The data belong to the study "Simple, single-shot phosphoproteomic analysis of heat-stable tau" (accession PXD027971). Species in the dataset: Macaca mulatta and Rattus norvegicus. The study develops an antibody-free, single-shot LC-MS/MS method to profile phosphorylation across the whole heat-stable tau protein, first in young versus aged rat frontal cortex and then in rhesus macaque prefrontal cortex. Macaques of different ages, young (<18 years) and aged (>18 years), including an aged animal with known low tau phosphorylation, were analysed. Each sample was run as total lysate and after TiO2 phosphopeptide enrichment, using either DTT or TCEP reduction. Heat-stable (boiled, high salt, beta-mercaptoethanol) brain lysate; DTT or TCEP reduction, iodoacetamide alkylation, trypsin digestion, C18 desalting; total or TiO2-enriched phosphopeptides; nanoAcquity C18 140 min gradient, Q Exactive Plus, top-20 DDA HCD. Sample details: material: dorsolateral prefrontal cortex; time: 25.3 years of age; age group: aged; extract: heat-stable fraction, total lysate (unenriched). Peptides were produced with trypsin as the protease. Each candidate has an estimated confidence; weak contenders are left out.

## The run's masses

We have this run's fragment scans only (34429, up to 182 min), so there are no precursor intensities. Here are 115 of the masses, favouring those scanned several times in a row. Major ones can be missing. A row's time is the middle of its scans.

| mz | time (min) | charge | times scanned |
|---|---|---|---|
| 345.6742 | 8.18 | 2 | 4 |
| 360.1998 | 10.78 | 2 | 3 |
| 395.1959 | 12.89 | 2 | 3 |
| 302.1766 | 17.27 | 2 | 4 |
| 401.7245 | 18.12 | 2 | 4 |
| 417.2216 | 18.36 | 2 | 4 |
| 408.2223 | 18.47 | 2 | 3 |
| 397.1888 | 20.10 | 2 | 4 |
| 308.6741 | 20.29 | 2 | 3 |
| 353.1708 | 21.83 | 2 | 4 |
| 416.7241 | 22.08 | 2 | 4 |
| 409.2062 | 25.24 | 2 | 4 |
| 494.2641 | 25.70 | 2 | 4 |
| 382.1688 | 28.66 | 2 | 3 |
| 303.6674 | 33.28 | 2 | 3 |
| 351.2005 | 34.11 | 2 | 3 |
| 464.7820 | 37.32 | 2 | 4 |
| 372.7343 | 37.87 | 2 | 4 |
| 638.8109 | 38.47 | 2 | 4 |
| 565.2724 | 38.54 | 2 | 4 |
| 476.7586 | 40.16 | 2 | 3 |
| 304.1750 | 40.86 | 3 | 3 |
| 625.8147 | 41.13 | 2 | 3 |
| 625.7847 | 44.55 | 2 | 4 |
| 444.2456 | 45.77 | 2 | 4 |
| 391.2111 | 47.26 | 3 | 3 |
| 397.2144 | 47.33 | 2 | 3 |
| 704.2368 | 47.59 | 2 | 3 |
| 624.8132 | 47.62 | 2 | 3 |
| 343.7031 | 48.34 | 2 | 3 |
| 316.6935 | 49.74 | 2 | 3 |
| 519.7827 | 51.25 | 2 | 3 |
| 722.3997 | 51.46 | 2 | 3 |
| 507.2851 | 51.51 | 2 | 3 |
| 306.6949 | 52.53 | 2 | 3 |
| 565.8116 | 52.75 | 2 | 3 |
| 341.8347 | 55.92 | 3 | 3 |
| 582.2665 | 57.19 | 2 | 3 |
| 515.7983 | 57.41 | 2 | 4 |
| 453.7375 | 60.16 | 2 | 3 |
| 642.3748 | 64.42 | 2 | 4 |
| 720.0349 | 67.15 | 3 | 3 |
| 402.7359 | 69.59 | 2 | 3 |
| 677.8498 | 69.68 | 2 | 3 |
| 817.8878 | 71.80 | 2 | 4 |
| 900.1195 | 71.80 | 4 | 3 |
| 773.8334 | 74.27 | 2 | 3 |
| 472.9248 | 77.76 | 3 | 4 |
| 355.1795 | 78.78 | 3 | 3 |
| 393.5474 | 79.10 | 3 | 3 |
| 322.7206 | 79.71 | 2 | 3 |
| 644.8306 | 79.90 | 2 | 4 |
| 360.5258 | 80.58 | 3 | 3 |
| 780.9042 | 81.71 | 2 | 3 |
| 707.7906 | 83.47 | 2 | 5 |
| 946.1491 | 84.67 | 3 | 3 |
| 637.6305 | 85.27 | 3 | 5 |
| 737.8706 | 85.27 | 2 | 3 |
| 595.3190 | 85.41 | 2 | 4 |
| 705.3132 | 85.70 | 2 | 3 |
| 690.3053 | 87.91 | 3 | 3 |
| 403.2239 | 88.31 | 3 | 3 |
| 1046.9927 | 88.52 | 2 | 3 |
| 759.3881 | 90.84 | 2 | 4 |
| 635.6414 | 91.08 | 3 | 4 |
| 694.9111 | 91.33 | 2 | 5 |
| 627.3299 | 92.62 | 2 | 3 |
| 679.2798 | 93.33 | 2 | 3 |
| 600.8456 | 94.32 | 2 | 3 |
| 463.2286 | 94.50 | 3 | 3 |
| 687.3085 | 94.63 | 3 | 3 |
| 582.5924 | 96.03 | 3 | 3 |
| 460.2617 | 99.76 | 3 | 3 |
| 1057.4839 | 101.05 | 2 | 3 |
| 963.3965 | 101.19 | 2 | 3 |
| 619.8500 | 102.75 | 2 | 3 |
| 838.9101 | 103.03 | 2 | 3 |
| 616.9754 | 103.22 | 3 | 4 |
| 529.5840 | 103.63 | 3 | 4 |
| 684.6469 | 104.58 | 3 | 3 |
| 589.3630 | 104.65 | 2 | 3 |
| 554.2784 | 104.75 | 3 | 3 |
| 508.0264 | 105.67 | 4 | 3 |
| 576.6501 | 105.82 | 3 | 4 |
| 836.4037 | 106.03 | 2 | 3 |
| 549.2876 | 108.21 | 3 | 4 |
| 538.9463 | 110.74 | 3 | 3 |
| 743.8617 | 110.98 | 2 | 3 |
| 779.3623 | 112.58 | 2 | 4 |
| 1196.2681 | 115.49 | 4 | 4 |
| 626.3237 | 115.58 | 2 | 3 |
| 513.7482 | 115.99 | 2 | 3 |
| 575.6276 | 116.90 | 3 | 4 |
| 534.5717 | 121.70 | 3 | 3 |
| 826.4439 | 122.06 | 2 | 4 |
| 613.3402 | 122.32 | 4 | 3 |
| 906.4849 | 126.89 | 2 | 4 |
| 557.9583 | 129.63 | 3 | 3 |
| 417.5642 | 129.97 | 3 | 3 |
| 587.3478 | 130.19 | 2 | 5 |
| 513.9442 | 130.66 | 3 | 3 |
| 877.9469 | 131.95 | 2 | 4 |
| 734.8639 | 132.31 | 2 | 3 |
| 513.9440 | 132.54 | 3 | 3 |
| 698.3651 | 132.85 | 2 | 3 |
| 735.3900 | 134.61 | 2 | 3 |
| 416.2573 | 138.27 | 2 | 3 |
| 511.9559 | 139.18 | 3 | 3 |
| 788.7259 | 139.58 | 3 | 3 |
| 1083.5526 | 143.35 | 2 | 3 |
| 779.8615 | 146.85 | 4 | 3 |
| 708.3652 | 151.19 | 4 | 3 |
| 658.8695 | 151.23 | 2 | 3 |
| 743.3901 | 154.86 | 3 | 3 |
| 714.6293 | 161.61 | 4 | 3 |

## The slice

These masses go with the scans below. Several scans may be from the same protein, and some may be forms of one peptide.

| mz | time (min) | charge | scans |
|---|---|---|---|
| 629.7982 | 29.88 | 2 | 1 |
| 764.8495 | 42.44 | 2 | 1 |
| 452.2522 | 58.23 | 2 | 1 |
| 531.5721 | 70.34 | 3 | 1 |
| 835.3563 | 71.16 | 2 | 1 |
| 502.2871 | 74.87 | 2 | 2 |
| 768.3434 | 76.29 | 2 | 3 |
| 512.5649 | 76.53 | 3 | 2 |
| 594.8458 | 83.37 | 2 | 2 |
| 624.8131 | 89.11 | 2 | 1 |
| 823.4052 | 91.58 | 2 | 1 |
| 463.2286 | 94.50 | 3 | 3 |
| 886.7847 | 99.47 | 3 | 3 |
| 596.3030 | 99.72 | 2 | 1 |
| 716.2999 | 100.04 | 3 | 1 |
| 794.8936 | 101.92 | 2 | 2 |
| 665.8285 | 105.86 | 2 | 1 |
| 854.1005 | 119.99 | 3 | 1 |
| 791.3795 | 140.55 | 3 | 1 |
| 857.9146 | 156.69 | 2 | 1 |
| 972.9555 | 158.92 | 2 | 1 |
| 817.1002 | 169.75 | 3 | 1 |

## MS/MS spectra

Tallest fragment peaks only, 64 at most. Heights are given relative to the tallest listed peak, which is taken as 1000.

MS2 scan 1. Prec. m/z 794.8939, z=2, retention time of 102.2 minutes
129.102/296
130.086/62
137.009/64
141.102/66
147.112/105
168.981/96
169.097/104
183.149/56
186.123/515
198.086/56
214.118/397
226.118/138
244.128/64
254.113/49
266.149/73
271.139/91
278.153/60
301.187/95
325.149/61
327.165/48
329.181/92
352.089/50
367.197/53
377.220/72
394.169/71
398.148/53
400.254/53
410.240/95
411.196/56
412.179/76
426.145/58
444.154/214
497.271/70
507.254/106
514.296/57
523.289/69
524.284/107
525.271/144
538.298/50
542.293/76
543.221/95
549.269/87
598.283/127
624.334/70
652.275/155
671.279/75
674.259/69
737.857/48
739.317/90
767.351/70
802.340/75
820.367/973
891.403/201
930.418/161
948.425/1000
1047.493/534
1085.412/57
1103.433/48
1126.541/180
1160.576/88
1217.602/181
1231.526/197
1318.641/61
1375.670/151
Ions assigned: y1 +K (147.11) | y2 +M (278.15) | y3 +V (377.22) | y5 +GD (549.27) | y6 +C (652.28) | y8 +PA (820.37) | y9 +A (891.40) | y10 +G (948.43) | y11 +V (1047.49) | y12 +L (1160.58) | y13 +G (1217.60) | y14 +T (1318.64) | y15 +G (1375.67) | b2 +NV (214.12) | b3 +G (271.14) | b6 +TGL (542.29) | y1-18 (129.10) | y1-17 (130.09) | y10-18 (930.42) | b3-17 (254.11) | b5-18 (411.20) | b5-17 (412.18) | b6-18 (524.28) | b7-17 (624.33) | a2 (186.12) | a6 (514.30) | internal AP-28 (141.10) | internal AP (169.10) | internal GAP (226.12) | internal GTGL (329.18) | internal PACGD (444.15) | internal PACGDV (543.22)
Interpretation: NVGTGLVGAPACGDVMK
Conf.: 99%

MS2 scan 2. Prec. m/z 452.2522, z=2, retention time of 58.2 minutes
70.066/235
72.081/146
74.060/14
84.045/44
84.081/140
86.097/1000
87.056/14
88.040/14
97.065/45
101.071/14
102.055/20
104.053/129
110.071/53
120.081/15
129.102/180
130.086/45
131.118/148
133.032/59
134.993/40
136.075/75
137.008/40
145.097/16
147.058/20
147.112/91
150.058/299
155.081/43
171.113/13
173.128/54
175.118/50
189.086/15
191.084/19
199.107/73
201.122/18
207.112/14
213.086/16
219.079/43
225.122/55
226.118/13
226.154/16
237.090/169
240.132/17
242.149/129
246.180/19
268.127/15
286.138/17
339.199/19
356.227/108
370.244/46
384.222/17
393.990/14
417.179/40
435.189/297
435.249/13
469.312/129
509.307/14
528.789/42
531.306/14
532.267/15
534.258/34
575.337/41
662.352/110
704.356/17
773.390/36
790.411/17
Ions assigned: y1 +M (150.06) | y2 +S (237.09) | y4 +PT (435.19) | y5 +V (534.26) | y6 +K (662.35) | y7 +Q (790.41) | b2 +LQ (242.15) | b3 +K (370.24) | b4 +V (469.31) | y2-18 (219.08) | y4-18 (417.18) | y7-17 (773.39) | b2-17 (225.12) | b4-18^2+ (226.15) | internal PT-28 (171.11) | internal TS (189.09) | internal PT (199.11) | internal PTS-18 (268.13) | internal PTS (286.14) | internal QKV (356.23) | P immonium (70.07) | V immonium (72.08) | T immonium (74.06) | Q-17 immonium (84.05) | K-17 immonium (84.08) | L/I immonium (86.10) | Q immonium (101.07) | M immonium (104.05)
Interpretation: LQKVPTSM
Conf.: 99%

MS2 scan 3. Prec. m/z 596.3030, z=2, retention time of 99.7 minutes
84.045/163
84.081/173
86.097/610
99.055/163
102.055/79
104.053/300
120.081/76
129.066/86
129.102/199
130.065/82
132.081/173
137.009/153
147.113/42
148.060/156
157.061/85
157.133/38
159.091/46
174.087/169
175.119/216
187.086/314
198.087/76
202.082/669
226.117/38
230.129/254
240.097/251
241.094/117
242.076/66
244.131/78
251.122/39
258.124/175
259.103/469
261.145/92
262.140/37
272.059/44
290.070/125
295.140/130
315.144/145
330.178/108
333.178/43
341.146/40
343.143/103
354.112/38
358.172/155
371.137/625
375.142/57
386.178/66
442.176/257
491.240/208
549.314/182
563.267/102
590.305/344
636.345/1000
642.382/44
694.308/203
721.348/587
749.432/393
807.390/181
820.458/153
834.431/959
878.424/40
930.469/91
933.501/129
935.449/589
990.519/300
Ions assigned: y1 +R (175.12) | y4 +VNC (491.24) | y5 +V (590.31) | y6 +M (721.35) | y7 +L (834.43) | y8 +V (933.50) | y9 +G (990.52) | b2 +NS (202.08) | b3 +G (259.10) | b4 +V (358.17) | y3-17 (375.14) | b3-18 (241.09) | b3-17 (242.08) | b4-17 (341.15) | a2 (174.09) | a4 (330.18) | internal SGV-18 (226.12) | internal SGV (244.13) | L/I immonium (86.10) | M immonium (104.05)
Interpretation: NSGVLMVVNCR
Conf.: 99%

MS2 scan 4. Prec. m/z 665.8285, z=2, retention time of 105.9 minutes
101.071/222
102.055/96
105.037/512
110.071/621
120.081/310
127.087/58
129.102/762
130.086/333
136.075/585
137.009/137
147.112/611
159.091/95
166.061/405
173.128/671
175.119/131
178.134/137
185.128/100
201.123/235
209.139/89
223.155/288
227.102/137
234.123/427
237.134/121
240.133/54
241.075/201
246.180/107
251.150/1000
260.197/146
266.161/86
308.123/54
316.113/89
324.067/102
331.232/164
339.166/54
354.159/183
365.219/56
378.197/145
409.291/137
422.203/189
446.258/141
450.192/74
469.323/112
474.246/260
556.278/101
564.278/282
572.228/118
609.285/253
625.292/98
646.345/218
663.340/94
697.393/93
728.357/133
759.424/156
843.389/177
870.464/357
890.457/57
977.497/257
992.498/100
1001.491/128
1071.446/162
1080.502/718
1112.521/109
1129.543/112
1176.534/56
Ions assigned: y1 +K (147.11) | y2 +I (260.20) | y3 +A (331.23) | y4 +D (446.26) | y6 +AE (646.35) | y7 +L (759.42) | y8 +M (890.46) | y9 +S (977.50) | y10 +C (1080.50) | y11^2+ +H (609.29) | b2 +LH (251.15) | b3 +C (354.16) | b5 +SM (572.23) | b10 (1071.45) | y1-18 (129.10) | y1-17 (130.09) | a2 (223.16) | internal AED (316.11) | E immonium (102.06) | H immonium (110.07)
Interpretation: LHCSMLAEDAIK
Conf.: 99%

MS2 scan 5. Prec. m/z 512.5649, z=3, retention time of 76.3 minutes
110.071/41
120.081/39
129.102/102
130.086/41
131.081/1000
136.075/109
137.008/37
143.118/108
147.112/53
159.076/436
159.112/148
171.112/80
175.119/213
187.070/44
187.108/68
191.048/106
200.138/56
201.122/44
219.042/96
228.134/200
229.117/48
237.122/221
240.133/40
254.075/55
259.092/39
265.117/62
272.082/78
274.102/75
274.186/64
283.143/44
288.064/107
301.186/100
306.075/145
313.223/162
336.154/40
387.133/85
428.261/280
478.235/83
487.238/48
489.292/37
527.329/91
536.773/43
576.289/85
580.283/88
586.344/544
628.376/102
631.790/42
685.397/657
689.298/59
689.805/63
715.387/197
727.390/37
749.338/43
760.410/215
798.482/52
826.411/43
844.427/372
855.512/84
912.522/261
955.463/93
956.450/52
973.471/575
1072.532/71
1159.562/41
Ions assigned: y1 +R (175.12) | y3 +WK (489.29) | y4 +P (586.34) | y5 +E (715.39) | y6 +E (844.43) | y7 +E (973.47) | y7^2+ (487.24) | y8 +V (1072.53) | y8^2+ (536.77) | y9 +S (1159.56) | y9^2+ (580.28) | y10^2+ +C (631.79) | y11^2+ +D (689.30) | b2 +SA (159.08) | b3 +D (274.10) | y6-18 (826.41) | y7-18 (955.46) | y7-17 (956.45) | y7-18^2+ (478.24) | a2 (131.08) | internal SV-28 (159.11) | internal AD (187.07) | internal SV (187.11) | internal CS (191.05) | internal VE-28 (201.12) | internal DC (219.04) | internal VE (229.12) | internal EE (259.09) | internal DCS-18 (288.06) | internal DCS (306.08) | y11^2+ iso1 (689.81)
Interpretation: SADCSVEEEPWKR
Conf.: 99%

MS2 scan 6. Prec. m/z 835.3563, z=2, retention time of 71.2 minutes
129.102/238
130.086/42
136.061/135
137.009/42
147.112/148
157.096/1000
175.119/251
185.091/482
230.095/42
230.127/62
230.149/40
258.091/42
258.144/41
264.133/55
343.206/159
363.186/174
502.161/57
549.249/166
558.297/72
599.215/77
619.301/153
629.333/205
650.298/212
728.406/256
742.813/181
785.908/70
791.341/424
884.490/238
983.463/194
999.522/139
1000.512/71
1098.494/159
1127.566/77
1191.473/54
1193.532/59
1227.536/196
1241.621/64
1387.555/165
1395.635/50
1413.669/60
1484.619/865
Ions assigned: -
Interpretation: no reliable match

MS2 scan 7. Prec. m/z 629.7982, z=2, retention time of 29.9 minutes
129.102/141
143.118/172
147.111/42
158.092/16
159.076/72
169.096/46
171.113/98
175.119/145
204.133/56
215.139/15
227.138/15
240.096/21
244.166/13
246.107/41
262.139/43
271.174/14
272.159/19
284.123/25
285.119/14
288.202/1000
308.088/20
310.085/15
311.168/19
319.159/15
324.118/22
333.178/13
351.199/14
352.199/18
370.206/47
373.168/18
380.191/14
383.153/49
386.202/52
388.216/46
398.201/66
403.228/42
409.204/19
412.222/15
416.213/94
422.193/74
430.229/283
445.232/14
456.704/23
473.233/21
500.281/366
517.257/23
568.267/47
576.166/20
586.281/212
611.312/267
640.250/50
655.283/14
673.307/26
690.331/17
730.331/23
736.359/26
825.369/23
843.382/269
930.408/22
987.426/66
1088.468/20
Ions assigned: -
Interpretation: no reliable match

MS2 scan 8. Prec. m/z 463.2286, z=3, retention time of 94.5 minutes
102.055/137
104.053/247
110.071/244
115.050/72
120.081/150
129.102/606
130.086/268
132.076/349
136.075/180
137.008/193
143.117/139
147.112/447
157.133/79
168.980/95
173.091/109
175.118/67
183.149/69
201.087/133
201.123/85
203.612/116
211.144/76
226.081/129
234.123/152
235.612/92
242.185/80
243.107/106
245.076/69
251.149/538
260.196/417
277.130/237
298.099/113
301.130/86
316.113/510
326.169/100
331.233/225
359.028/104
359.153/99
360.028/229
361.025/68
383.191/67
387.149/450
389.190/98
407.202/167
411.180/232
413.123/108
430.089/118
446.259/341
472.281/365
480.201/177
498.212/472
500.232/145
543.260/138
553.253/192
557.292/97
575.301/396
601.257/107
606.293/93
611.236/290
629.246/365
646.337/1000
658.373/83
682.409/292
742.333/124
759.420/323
Relative to scan 4, the neutral mass is about 57.02 Da heavier. Shared peaks include that scan's b2, y1, y2, y3, y4, y6 and y7. Moved by the same mass: that scan's b3 to 411.18, b5 to 629.25.
Ions assigned: y1 +K (147.11) | y2 +I (260.20) | y3 +A (331.23) | y4 +D (446.26) | y5 +E (575.30) | y6 +A (646.34) | y7 +L (759.42) | b2 +LH (251.15) | b3 +C[Carbamidomethyl] (411.18) | b4 +S (498.21) | b5 +M (629.25) | b6 +L (742.33) | y1-18 (129.10) | y1-17 (130.09) | y2-18 (242.19) | y5-18 (557.29) | b4-18 (480.20) | b5-18 (611.24) | a5 (601.26) | internal AE-28 (173.09) | internal AE (201.09) | internal ED (245.08) | internal AED (316.11) | internal AEDA (387.15) | E immonium (102.06) | M immonium (104.05) | H immonium (110.07)
Interpretation: LHC[Carbamidomethyl]SMLAEDAIK
Conf.: 99%

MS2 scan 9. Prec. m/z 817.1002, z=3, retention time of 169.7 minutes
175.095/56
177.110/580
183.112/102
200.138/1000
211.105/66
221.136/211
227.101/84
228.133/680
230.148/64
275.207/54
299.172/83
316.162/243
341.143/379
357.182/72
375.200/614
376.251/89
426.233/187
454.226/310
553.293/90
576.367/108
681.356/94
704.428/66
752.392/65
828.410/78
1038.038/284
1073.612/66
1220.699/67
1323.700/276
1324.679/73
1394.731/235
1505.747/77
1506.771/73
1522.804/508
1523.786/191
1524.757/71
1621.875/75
Ions assigned: y2 +KK (275.21) | y3 +T (376.25) | y5 +TV (576.37) | y6 +Q (704.43) | y9 +QQI (1073.61) | y10 +F (1220.70) | y11 +C (1323.70) | y12 +A (1394.73) | y13 +Q (1522.80) | y14 +V (1621.88) | y18^2+ (1038.04) | b2 +NL (228.13) | b3 +F (375.20) | b7 (828.41) | y13-17 (1505.75) | b2-17 (211.11) | a2 (200.14) | internal PE (227.10) | internal TK (230.15) | internal PEN (341.14) | internal PENL (454.23) | internal PENLV (553.29) | internal PENLVQ (681.36)
Interpretation: NLFPENLVQACFQQIQTVTKK
Conf.: 99%

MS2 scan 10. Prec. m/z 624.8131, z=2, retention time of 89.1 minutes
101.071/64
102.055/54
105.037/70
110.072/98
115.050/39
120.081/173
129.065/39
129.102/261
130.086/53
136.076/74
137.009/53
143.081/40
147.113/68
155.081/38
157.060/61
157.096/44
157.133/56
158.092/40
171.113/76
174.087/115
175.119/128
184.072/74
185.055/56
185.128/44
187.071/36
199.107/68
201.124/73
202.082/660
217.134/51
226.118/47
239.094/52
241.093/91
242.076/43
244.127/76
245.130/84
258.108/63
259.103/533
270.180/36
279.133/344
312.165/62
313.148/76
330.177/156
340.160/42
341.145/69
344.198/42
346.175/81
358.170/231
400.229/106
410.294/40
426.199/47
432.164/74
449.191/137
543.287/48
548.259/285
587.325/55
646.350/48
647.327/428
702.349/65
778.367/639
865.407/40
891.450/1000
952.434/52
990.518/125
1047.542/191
Against scan 3, this peptide measures about 57.02 Da heavier. The peaks in common include that scan's b2, b3, b4 and y1. Shifted by that mass: scan 3's y4 to 548.26, y5 to 647.33, y6 to 778.37, y7 to 891.45, y8 to 990.52.
Ions assigned: y1 +R (175.12) | y3 +NC[Carbamidomethyl] (449.19) | y4 +V (548.26) | y5 +V (647.33) | y6 +M (778.37) | y7 +L (891.45) | y8 +V (990.52) | y9 +G (1047.54) | b2 +NS (202.08) | b3 +G (259.10) | b4 +V (358.17) | y1-17 (158.09) | y3-17 (432.16) | b2-18 (184.07) | b2-17 (185.06) | b3-18 (241.09) | b3-17 (242.08) | b4-18 (340.16) | b4-17 (341.15) | a2 (174.09) | a4 (330.18) | internal GV-28 (129.10) | internal GV (157.10) | internal LM-28 (217.13) | internal SGV-18 (226.12) | internal SGV (244.13) | internal LM (245.13) | internal GVL (270.18) | internal VLM (344.20)
Interpretation: NSGVLMVVNC[Carbamidomethyl]R
Conf.: 99%

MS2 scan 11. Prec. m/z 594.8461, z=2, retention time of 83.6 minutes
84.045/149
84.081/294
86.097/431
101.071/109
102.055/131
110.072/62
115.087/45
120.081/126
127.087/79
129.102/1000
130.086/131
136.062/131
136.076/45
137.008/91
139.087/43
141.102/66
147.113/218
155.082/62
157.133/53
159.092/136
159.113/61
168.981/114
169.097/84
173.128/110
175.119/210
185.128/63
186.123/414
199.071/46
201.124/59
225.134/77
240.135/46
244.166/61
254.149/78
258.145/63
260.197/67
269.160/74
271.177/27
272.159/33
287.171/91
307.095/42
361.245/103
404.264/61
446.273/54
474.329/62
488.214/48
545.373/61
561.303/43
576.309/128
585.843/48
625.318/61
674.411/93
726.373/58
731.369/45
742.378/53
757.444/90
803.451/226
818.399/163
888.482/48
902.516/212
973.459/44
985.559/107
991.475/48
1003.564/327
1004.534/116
Ions assigned: y1 +K (147.11) | y2 +I (260.20) | y3 +T (361.25) | y4 +L (474.33) | y5 +A (545.37) | y6 +E (674.41) | y7 +E (803.45) | y8 +V (902.52) | y9 +T (1003.56) | b2 +GK (186.12) | b3 +T (287.17) | b5^2+ +VE (258.15) | y1-18 (129.10) | y1-17 (130.09) | y9-18 (985.56) | b2-17 (169.10) | b3-18 (269.16) | prec-18^2+ (585.84) | E-18 immonium (84.05) | K-17 immonium (84.08) | L/I immonium (86.10) | E immonium (102.06)
Interpretation: GKTVEEALTIK
Conf.: 99%

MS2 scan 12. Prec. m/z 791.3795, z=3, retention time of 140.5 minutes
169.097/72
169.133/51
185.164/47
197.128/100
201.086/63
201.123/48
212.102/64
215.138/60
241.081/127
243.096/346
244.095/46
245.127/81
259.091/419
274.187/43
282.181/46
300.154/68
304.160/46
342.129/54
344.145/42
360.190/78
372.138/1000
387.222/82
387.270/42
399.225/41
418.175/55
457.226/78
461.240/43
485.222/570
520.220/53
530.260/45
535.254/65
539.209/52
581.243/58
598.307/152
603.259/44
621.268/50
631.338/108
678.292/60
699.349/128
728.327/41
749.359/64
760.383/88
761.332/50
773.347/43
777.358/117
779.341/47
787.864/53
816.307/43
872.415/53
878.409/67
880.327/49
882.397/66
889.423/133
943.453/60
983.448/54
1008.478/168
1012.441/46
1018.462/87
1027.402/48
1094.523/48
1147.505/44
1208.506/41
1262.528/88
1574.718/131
Ions assigned: -
Interpretation: unknown

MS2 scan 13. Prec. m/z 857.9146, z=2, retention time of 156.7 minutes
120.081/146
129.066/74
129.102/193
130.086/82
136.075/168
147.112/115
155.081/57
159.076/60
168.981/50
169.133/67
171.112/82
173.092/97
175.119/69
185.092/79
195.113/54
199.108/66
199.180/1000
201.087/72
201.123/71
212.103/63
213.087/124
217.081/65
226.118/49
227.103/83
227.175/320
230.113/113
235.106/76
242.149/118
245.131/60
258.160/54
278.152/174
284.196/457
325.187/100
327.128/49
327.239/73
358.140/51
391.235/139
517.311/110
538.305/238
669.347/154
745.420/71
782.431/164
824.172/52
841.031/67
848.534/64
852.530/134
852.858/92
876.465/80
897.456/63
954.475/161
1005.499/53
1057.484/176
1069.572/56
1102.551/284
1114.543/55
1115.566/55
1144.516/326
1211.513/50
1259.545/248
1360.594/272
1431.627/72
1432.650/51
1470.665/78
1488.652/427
Ions assigned: y1 +K (147.11) | y2 +M (278.15) | y3 +L (391.24) | y4 +F (538.31) | y5 +M (669.35) | y6 +L (782.43) | y7 +D (897.46) | y8 +G (954.48) | y9 +C (1057.48) | y10 +S (1144.52) | y11 +D (1259.55) | y12 +T (1360.59) | y13 +A (1431.63) | y14 +G (1488.65) | b2 +II (227.18) | b3 +G (284.20) | y1-18 (129.10) | y1-17 (130.09) | a2 (199.18) | internal GA (129.07) | internal AT-18 (155.08) | internal IG (171.11) | internal AT (173.09) | internal GAT-18 (212.10) | internal TD (217.08) | internal GAT (230.11) | internal IGA (242.15) | internal LM (245.13) | F immonium (120.08)
Interpretation: IIGATDSCGDLMFLMK
Conf.: 99%

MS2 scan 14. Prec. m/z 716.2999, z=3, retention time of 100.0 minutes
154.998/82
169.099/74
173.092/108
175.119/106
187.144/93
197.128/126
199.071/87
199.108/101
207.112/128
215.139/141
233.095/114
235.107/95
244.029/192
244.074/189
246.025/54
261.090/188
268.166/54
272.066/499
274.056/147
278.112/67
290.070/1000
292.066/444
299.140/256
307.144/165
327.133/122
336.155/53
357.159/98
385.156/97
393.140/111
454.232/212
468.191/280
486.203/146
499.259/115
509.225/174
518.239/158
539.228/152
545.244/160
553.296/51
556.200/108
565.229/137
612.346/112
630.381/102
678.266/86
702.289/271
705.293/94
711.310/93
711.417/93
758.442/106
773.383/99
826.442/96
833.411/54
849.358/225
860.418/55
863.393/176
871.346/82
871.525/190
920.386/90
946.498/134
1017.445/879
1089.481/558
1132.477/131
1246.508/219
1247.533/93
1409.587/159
Ions assigned: y2 +C[Carbamidomethyl]K (307.14) | y4 +EE (565.23) | y5 +H (702.29) | y6 +F (849.36) | y7 +A (920.39) | y8 +P (1017.45) | y8^2+ (509.23) | y9 +D (1132.48) | y10 +N (1246.51) | y11 +Y (1409.59) | y11^2+ (705.29) | b2-18 (272.07) | b3-18 (385.16) | b4-18 (486.20) | internal TAY (336.16) | internal YND (393.14) | internal PAFHEE (711.31)
Interpretation: EC[Carbamidomethyl]LTAYYNDPAFHEEC[Carbamidomethyl]K
Conf.: 99%

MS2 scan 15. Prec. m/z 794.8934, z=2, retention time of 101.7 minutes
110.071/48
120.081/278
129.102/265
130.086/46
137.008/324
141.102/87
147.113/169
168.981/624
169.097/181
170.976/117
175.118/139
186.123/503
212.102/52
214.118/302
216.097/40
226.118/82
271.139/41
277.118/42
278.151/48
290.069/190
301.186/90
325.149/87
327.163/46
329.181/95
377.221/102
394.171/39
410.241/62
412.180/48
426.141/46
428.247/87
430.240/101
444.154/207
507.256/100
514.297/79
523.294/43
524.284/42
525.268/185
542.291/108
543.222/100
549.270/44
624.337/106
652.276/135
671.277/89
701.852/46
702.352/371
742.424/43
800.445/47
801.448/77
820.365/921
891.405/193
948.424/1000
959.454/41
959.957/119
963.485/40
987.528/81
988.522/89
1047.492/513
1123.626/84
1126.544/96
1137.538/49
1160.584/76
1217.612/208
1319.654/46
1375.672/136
Same precursor as scan 1. The peaks in common include scan 1's y6, y8, y9, y10, y11, y12, y13 and y15.
Ions assigned: y1 +K (147.11) | y2 +M (278.15) | y3 +V (377.22) | y5 +GD (549.27) | y6 +C (652.28) | y8 +PA (820.37) | y9 +A (891.41) | y10 +G (948.42) | y11 +V (1047.49) | y12 +L (1160.58) | y13 +G (1217.61) | y15 +GT (1375.67) | b2 +NV (214.12) | b3 +G (271.14) | b6 +TGL (542.29) | y1-18 (129.10) | y1-17 (130.09) | b5-17 (412.18) | b6-18 (524.28) | b6-17 (525.27) | b7-17 (624.34) | a2 (186.12) | a6 (514.30) | internal AP-28 (141.10) | internal AP (169.10) | internal GTG (216.10) | internal GAP (226.12) | internal GTGL (329.18) | internal PACGD (444.15) | internal PACGDV (543.22)
Interpretation: NVGTGLVGAPACGDVMK
Conf.: 99%

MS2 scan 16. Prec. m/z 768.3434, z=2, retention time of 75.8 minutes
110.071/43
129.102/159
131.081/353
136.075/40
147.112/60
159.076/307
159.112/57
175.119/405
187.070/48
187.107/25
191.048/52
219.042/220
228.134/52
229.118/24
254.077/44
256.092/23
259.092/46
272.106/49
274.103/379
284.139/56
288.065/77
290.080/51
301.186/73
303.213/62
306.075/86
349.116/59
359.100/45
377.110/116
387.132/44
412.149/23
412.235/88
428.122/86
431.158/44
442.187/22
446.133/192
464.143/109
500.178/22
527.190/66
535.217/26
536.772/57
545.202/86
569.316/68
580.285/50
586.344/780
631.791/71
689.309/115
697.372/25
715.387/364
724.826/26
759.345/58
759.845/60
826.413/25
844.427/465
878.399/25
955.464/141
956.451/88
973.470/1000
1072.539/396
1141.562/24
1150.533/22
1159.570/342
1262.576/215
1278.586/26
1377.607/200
The same neutral mass as scan 5, at another charge. Shared peaks include that scan's y6, y7, y8, y8^2+, y9, y9^2+, y10^2+ and y11^2+.
Ions assigned: y1 +R (175.12) | y2 +K (303.21) | y4 +PW (586.34) | y5 +E (715.39) | y6 +E (844.43) | y7 +E (973.47) | y8 +V (1072.54) | y8^2+ (536.77) | y9 +S (1159.57) | y9^2+ (580.29) | y10 +C (1262.58) | y10^2+ (631.79) | y11 +D (1377.61) | y11^2+ (689.31) | y12^2+ +A (724.83) | b2 +SA (159.08) | b3 +D (274.10) | b4 +C (377.11) | b5 +S (464.14) | y4-17 (569.32) | y5-18 (697.37) | y6-18 (826.41) | y7-18 (955.46) | y7-17 (956.45) | y9-18 (1141.56) | b3-18 (256.09) | b4-18 (359.10) | b5-18 (446.13) | b6-18 (545.20) | a2 (131.08) | a4 (349.12) | internal SV-28 (159.11) | internal AD (187.07) | internal SV (187.11) | internal CS (191.05) | internal DC (219.04) | internal VE (229.12) | internal EE (259.09) | internal PW (284.14) | internal DCS-18 (288.07) | internal ADC (290.08) | internal DCS (306.08) | internal PWK (412.24)
Interpretation: SADCSVEEEPWKR
Conf.: 99%

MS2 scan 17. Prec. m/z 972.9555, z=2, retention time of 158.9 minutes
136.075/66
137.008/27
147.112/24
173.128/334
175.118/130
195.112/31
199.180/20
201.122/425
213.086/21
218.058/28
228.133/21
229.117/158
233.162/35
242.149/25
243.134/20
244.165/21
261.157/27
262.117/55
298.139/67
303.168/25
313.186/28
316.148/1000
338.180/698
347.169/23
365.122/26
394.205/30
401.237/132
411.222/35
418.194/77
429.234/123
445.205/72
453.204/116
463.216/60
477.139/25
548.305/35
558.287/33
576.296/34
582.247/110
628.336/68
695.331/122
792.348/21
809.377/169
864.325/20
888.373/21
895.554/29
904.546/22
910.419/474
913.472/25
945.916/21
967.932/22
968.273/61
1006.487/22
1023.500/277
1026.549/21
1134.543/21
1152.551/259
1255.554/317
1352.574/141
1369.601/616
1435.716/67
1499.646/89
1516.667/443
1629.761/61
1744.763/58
Ions assigned: y1 +R (175.12) | y2 +Y (338.18) | y3 +D (453.20) | y4 +E (582.25) | y5 +L (695.33) | y6 +N (809.38) | y7 +T (910.42) | y8 +I (1023.50) | y9 +E (1152.55) | y10 +C (1255.55) | y11 +N (1369.60) | y12 +F (1516.67) | y13 +L (1629.76) | y14 +D (1744.76) | b2 +SL (201.12) | b3 +D (316.15) | b4 +L (429.23) | b5 +F (576.30) | y6-17 (792.35) | y8-17 (1006.49) | y9-18 (1134.54) | y11-17 (1352.57) | y12-17 (1499.65) | b3-18 (298.14) | b4-18 (411.22) | b5-18 (558.29) | a2 (173.13) | a4 (401.24) | a5 (548.31) | internal NC (218.06) | internal NL (228.13) | internal LD (229.12) | internal LF-28 (233.16) | internal EI (243.13) | internal LF (261.16) | internal FN (262.12) | Y immonium (136.08)
Interpretation: SLDLFNCEITNLEDYR
Conf.: 99%

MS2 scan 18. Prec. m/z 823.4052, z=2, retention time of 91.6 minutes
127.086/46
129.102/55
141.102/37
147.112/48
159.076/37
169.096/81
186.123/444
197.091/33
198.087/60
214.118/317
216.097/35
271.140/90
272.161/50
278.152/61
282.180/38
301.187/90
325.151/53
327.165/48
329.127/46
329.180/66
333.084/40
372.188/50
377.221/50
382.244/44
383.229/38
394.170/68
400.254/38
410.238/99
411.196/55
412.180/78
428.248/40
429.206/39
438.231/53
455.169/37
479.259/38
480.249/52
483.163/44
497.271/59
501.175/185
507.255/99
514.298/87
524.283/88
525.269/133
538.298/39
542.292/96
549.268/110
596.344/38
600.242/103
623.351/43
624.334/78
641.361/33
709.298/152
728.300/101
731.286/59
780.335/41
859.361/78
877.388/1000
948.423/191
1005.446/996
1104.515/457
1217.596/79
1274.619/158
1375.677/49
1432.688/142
Relative to scan 1, the neutral mass is about 57.02 Da heavier. Shared peaks include that scan's b2, b3, b6, y1, y2, y3 and y5. Shifted by that mass: that scan's y6 to 709.30, y8 to 877.39, y9 to 948.42, y10 to 1005.45, y11 to 1104.52.
Ions assigned: y1 +K (147.11) | y2 +M (278.15) | y3 +V (377.22) | y5 +GD (549.27) | y6 +C[Carbamidomethyl] (709.30) | y7 +A (780.34) | y8 +P (877.39) | y9 +A (948.42) | y10 +G (1005.45) | y11 +V (1104.52) | y12 +L (1217.60) | y13 +G (1274.62) | y14 +T (1375.68) | y15 +G (1432.69) | b2 +NV (214.12) | b3 +G (271.14) | b4 +T (372.19) | b5 +G (429.21) | b6 +L (542.29) | b7 +V (641.36) | y1-18 (129.10) | b2-17 (197.09) | b5-18 (411.20) | b5-17 (412.18) | b6-18 (524.28) | b6-17 (525.27) | b7-18 (623.35) | b7-17 (624.33) | a2 (186.12) | a6 (514.30) | internal AP-28 (141.10) | internal GT (159.08) | internal AP (169.10) | internal GTG-18 (198.09) | internal GTG (216.10) | internal TGL (272.16) | internal PAC[Carbamidomethyl] (329.13) | internal GTGL (329.18) | internal C[Carbamidomethyl]GD (333.08) | internal PAC[Carbamidomethyl]GD (501.18) | internal PAC[Carbamidomethyl]GDV (600.24)
Interpretation: NVGTGLVGAPAC[Carbamidomethyl]GDVMK
Conf.: 99%

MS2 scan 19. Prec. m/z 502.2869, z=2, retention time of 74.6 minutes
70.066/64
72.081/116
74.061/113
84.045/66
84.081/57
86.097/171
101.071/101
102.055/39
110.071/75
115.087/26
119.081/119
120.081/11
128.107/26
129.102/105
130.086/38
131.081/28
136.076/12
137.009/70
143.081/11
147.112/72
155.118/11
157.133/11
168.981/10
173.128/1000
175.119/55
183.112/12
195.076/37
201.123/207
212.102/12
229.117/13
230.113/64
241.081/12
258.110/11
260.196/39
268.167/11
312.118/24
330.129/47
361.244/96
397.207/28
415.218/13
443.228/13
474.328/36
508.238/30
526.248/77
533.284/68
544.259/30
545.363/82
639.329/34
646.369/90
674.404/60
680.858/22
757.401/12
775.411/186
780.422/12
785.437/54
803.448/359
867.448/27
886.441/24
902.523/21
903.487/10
Compared with scan 11, the neutral mass is about 185.12 Da lighter. Shared peaks include scan 11's y1, y2, y3, y4, y5, y6, y7 and y8.
Ions assigned: y1 +K (147.11) | y2 +I (260.20) | y3 +T (361.24) | y4 +L (474.33) | y5 +A (545.36) | y6 +E (674.40) | y7 +E (803.45) | y8 +V (902.52) | b2 +TV (201.12) | y1-18 (129.10) | y1-17 (130.09) | y7-18 (785.44) | b2-18 (183.11) | a1 (74.06) | a2 (173.13) | internal VE (229.12) | internal EEA-18 (312.12) | internal EEA (330.13) | internal EALT (415.22) | V immonium (72.08) | E-18 immonium (84.05) | K-17 immonium (84.08) | L/I immonium (86.10) | E immonium (102.06)
Interpretation: TVEEALTIK
Conf.: 99%

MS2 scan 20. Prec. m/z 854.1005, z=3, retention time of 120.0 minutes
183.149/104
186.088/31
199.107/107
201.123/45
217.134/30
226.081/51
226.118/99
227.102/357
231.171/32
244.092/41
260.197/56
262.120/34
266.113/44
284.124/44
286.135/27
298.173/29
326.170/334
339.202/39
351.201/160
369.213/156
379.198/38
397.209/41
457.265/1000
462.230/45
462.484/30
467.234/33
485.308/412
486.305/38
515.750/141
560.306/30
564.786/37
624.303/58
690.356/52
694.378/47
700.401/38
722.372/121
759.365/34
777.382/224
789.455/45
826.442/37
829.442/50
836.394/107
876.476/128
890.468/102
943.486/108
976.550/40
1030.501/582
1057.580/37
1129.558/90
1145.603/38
Ions assigned: y2 +LK (260.20) | y4 +PQ (485.31) | y6 +SQ (700.40) | y7 +E (829.44) | y8 +N (943.49) | b2 +LS (201.12) | b4 +FN (462.23) | b8-18 (826.44) | internal PQL (339.20)
Interpretation: LSFNPTLASVNESAVSNESQPQLK
Conf.: 90%

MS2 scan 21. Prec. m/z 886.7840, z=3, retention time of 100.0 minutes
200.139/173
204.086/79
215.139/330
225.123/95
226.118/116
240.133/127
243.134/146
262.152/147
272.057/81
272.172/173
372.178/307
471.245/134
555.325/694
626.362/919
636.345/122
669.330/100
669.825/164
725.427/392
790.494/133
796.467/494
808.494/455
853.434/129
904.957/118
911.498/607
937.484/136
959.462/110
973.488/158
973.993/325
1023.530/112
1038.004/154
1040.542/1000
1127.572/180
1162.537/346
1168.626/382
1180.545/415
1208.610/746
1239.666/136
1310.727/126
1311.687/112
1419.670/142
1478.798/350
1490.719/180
Ions assigned: -
Interpretation: unidentified

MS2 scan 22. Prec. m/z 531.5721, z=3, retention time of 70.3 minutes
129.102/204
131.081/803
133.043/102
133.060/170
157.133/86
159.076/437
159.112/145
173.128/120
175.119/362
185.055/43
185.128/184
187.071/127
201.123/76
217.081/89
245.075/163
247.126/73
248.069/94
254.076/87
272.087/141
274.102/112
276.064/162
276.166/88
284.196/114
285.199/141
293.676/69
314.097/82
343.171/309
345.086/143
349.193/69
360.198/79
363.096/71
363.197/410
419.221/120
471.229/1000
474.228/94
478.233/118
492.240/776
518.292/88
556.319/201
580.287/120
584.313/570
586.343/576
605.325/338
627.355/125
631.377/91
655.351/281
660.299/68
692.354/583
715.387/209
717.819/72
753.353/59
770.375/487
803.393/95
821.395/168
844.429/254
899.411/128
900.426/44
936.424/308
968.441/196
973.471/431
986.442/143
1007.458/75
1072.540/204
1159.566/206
Compared with scan 5, this peptide measures about 57.02 Da heavier. The peaks in common include that scan's y1, y4, y5, y6, y7, y8, y9 and y9^2+. Shifted by that mass, divided by the ion's charge: scan 5's y10^2+ to 660.30, y11^2+ to 717.82.
Ions assigned: y1 +R (175.12) | y4 +PWK (586.34) | y4^2+ (293.68) | y5 +E (715.39) | y6 +E (844.43) | y7 +E (973.47) | y8 +V (1072.54) | y9 +S (1159.57) | y9^2+ (580.29) | y10^2+ +C[Carbamidomethyl] (660.30) | y11^2+ +D (717.82) | b2 +SA (159.08) | b3 +D (274.10) | y5-18^2+ (349.19) | y7-18^2+ (478.23) | a2 (131.08) | internal DC[Carbamidomethyl]S-18 (345.09) | internal DC[Carbamidomethyl]S (363.10) | C(cam) immonium (133.04)
Interpretation: SADC[Carbamidomethyl]SVEEEPWKR
Conf.: 99%
Further peaks fit a co-eluting peptide: RADQLADESLESTR (3+), giving y2 (276.17) | b3 (343.17) | y3 (363.20) | b4 (471.23) | y4 (492.24) | b5 (584.31) | y5 (605.33) | b6 (655.35) | y6 (692.35) | b7 (770.38) | y7 (821.40) | y8 (936.42) | y9 (1007.46)

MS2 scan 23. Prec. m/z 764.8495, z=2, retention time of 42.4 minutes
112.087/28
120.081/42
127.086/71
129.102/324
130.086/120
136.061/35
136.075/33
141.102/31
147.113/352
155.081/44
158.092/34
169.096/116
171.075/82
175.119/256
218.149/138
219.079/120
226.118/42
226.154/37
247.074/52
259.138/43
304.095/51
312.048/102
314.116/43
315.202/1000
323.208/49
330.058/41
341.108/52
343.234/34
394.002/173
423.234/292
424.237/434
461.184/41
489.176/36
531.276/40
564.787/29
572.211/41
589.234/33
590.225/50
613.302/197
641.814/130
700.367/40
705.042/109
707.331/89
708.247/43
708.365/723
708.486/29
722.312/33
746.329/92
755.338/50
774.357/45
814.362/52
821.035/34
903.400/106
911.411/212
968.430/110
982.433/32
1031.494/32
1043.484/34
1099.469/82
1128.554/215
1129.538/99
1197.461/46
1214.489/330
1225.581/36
Ions assigned: y1 +K (147.11) | y2 +A (218.15) | y3 +P (315.20) | y5 +TD (531.28) | y7 +NE (774.36) | y8 +E (903.40) | y9 +K (1031.49) | y10 +P (1128.55) | y10^2+ (564.79) | y11^2+ +P (613.30) | y12^2+ +G (641.81) | y13^2+ +M (707.33) | b2 +DM (247.07) | b3 +G (304.10) | b7 (755.34) | b10 +NET (1099.47) | b11 +D (1214.49) | y1-18 (129.10) | y1-17 (130.09) | b11-17 (1197.46) | a2 (219.08) | internal GP-28 (127.09) | internal PA-28 (141.10) | internal GP (155.08) | internal PA (169.10) | internal PK (226.15) | internal PPK (323.21)
Interpretation: DMGPPKENETDPAK
Conf.: 75%

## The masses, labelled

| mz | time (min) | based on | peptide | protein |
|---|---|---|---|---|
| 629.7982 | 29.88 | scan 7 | unlabelled | - |
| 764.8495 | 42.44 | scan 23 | DMGPPKENETDPAK (uncertain) | - |
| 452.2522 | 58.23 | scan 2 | LQKVPTSM | CMC1 |
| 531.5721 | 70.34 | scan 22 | SADC[Carbamidomethyl]SVEEEPWKR | SLC1A2 |
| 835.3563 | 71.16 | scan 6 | unlabelled | - |
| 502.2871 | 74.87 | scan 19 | TVEEALTIK | ISCU |
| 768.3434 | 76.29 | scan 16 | SADCSVEEEPWKR | SLC1A2 |
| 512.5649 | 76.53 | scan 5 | SADCSVEEEPWKR | SLC1A2 |
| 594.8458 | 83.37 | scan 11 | GKTVEEALTIK | ISCU |
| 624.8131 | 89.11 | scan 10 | NSGVLMVVNC[Carbamidomethyl]R | CMC1 |
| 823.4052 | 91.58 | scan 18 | NVGTGLVGAPAC[Carbamidomethyl]GDVMK | ISCU |
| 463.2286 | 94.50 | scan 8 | LHC[Carbamidomethyl]SMLAEDAIK | ISCU |
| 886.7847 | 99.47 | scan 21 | unlabelled | - |
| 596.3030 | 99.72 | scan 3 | NSGVLMVVNCR | CMC1 |
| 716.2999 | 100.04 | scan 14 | EC[Carbamidomethyl]LTAYYNDPAFHEEC[Carbamidomethyl]K | CMC1 |
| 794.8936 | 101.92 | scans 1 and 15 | NVGTGLVGAPACGDVMK | ISCU |
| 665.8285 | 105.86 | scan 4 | LHCSMLAEDAIK | ISCU |
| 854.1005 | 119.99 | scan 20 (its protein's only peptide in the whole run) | LSFNPTLASVNESAVSNESQPQLK | FYVE-type domain-containing protein (G7MH03) (rests on one peptide) |
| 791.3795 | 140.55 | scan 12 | unlabelled | - |
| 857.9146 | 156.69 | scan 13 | IIGATDSCGDLMFLMK | CBX5 |
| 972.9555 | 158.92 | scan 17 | SLDLFNCEITNLEDYR | Anp32e |
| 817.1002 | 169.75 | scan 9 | NLFPENLVQACFQQIQTVTKK | SLC1A2 |

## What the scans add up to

- Scans 1, 4, 8, 11, 15, 18 and 19: 4 peptides of Iron-sulfur cluster assembly enzyme ISCU (ISCU, A0A1D5RCM1). These scans cover residues 58-74, 111-121 and 136-147 of its 167 residues.
- Scans 2, 3, 10 and 14: 3 peptides of COX assembly mitochondrial protein (CMC1, H9FQG0). These scans cover residues 44-54, 62-78 and 99-106 of its 106 residues.
- Scans 5, 9, 16 and 22: 2 peptides of Amino acid transporter (SLC1A2, F6QBZ7). These scans cover residues 174-194 and 597-609 of its 611 residues.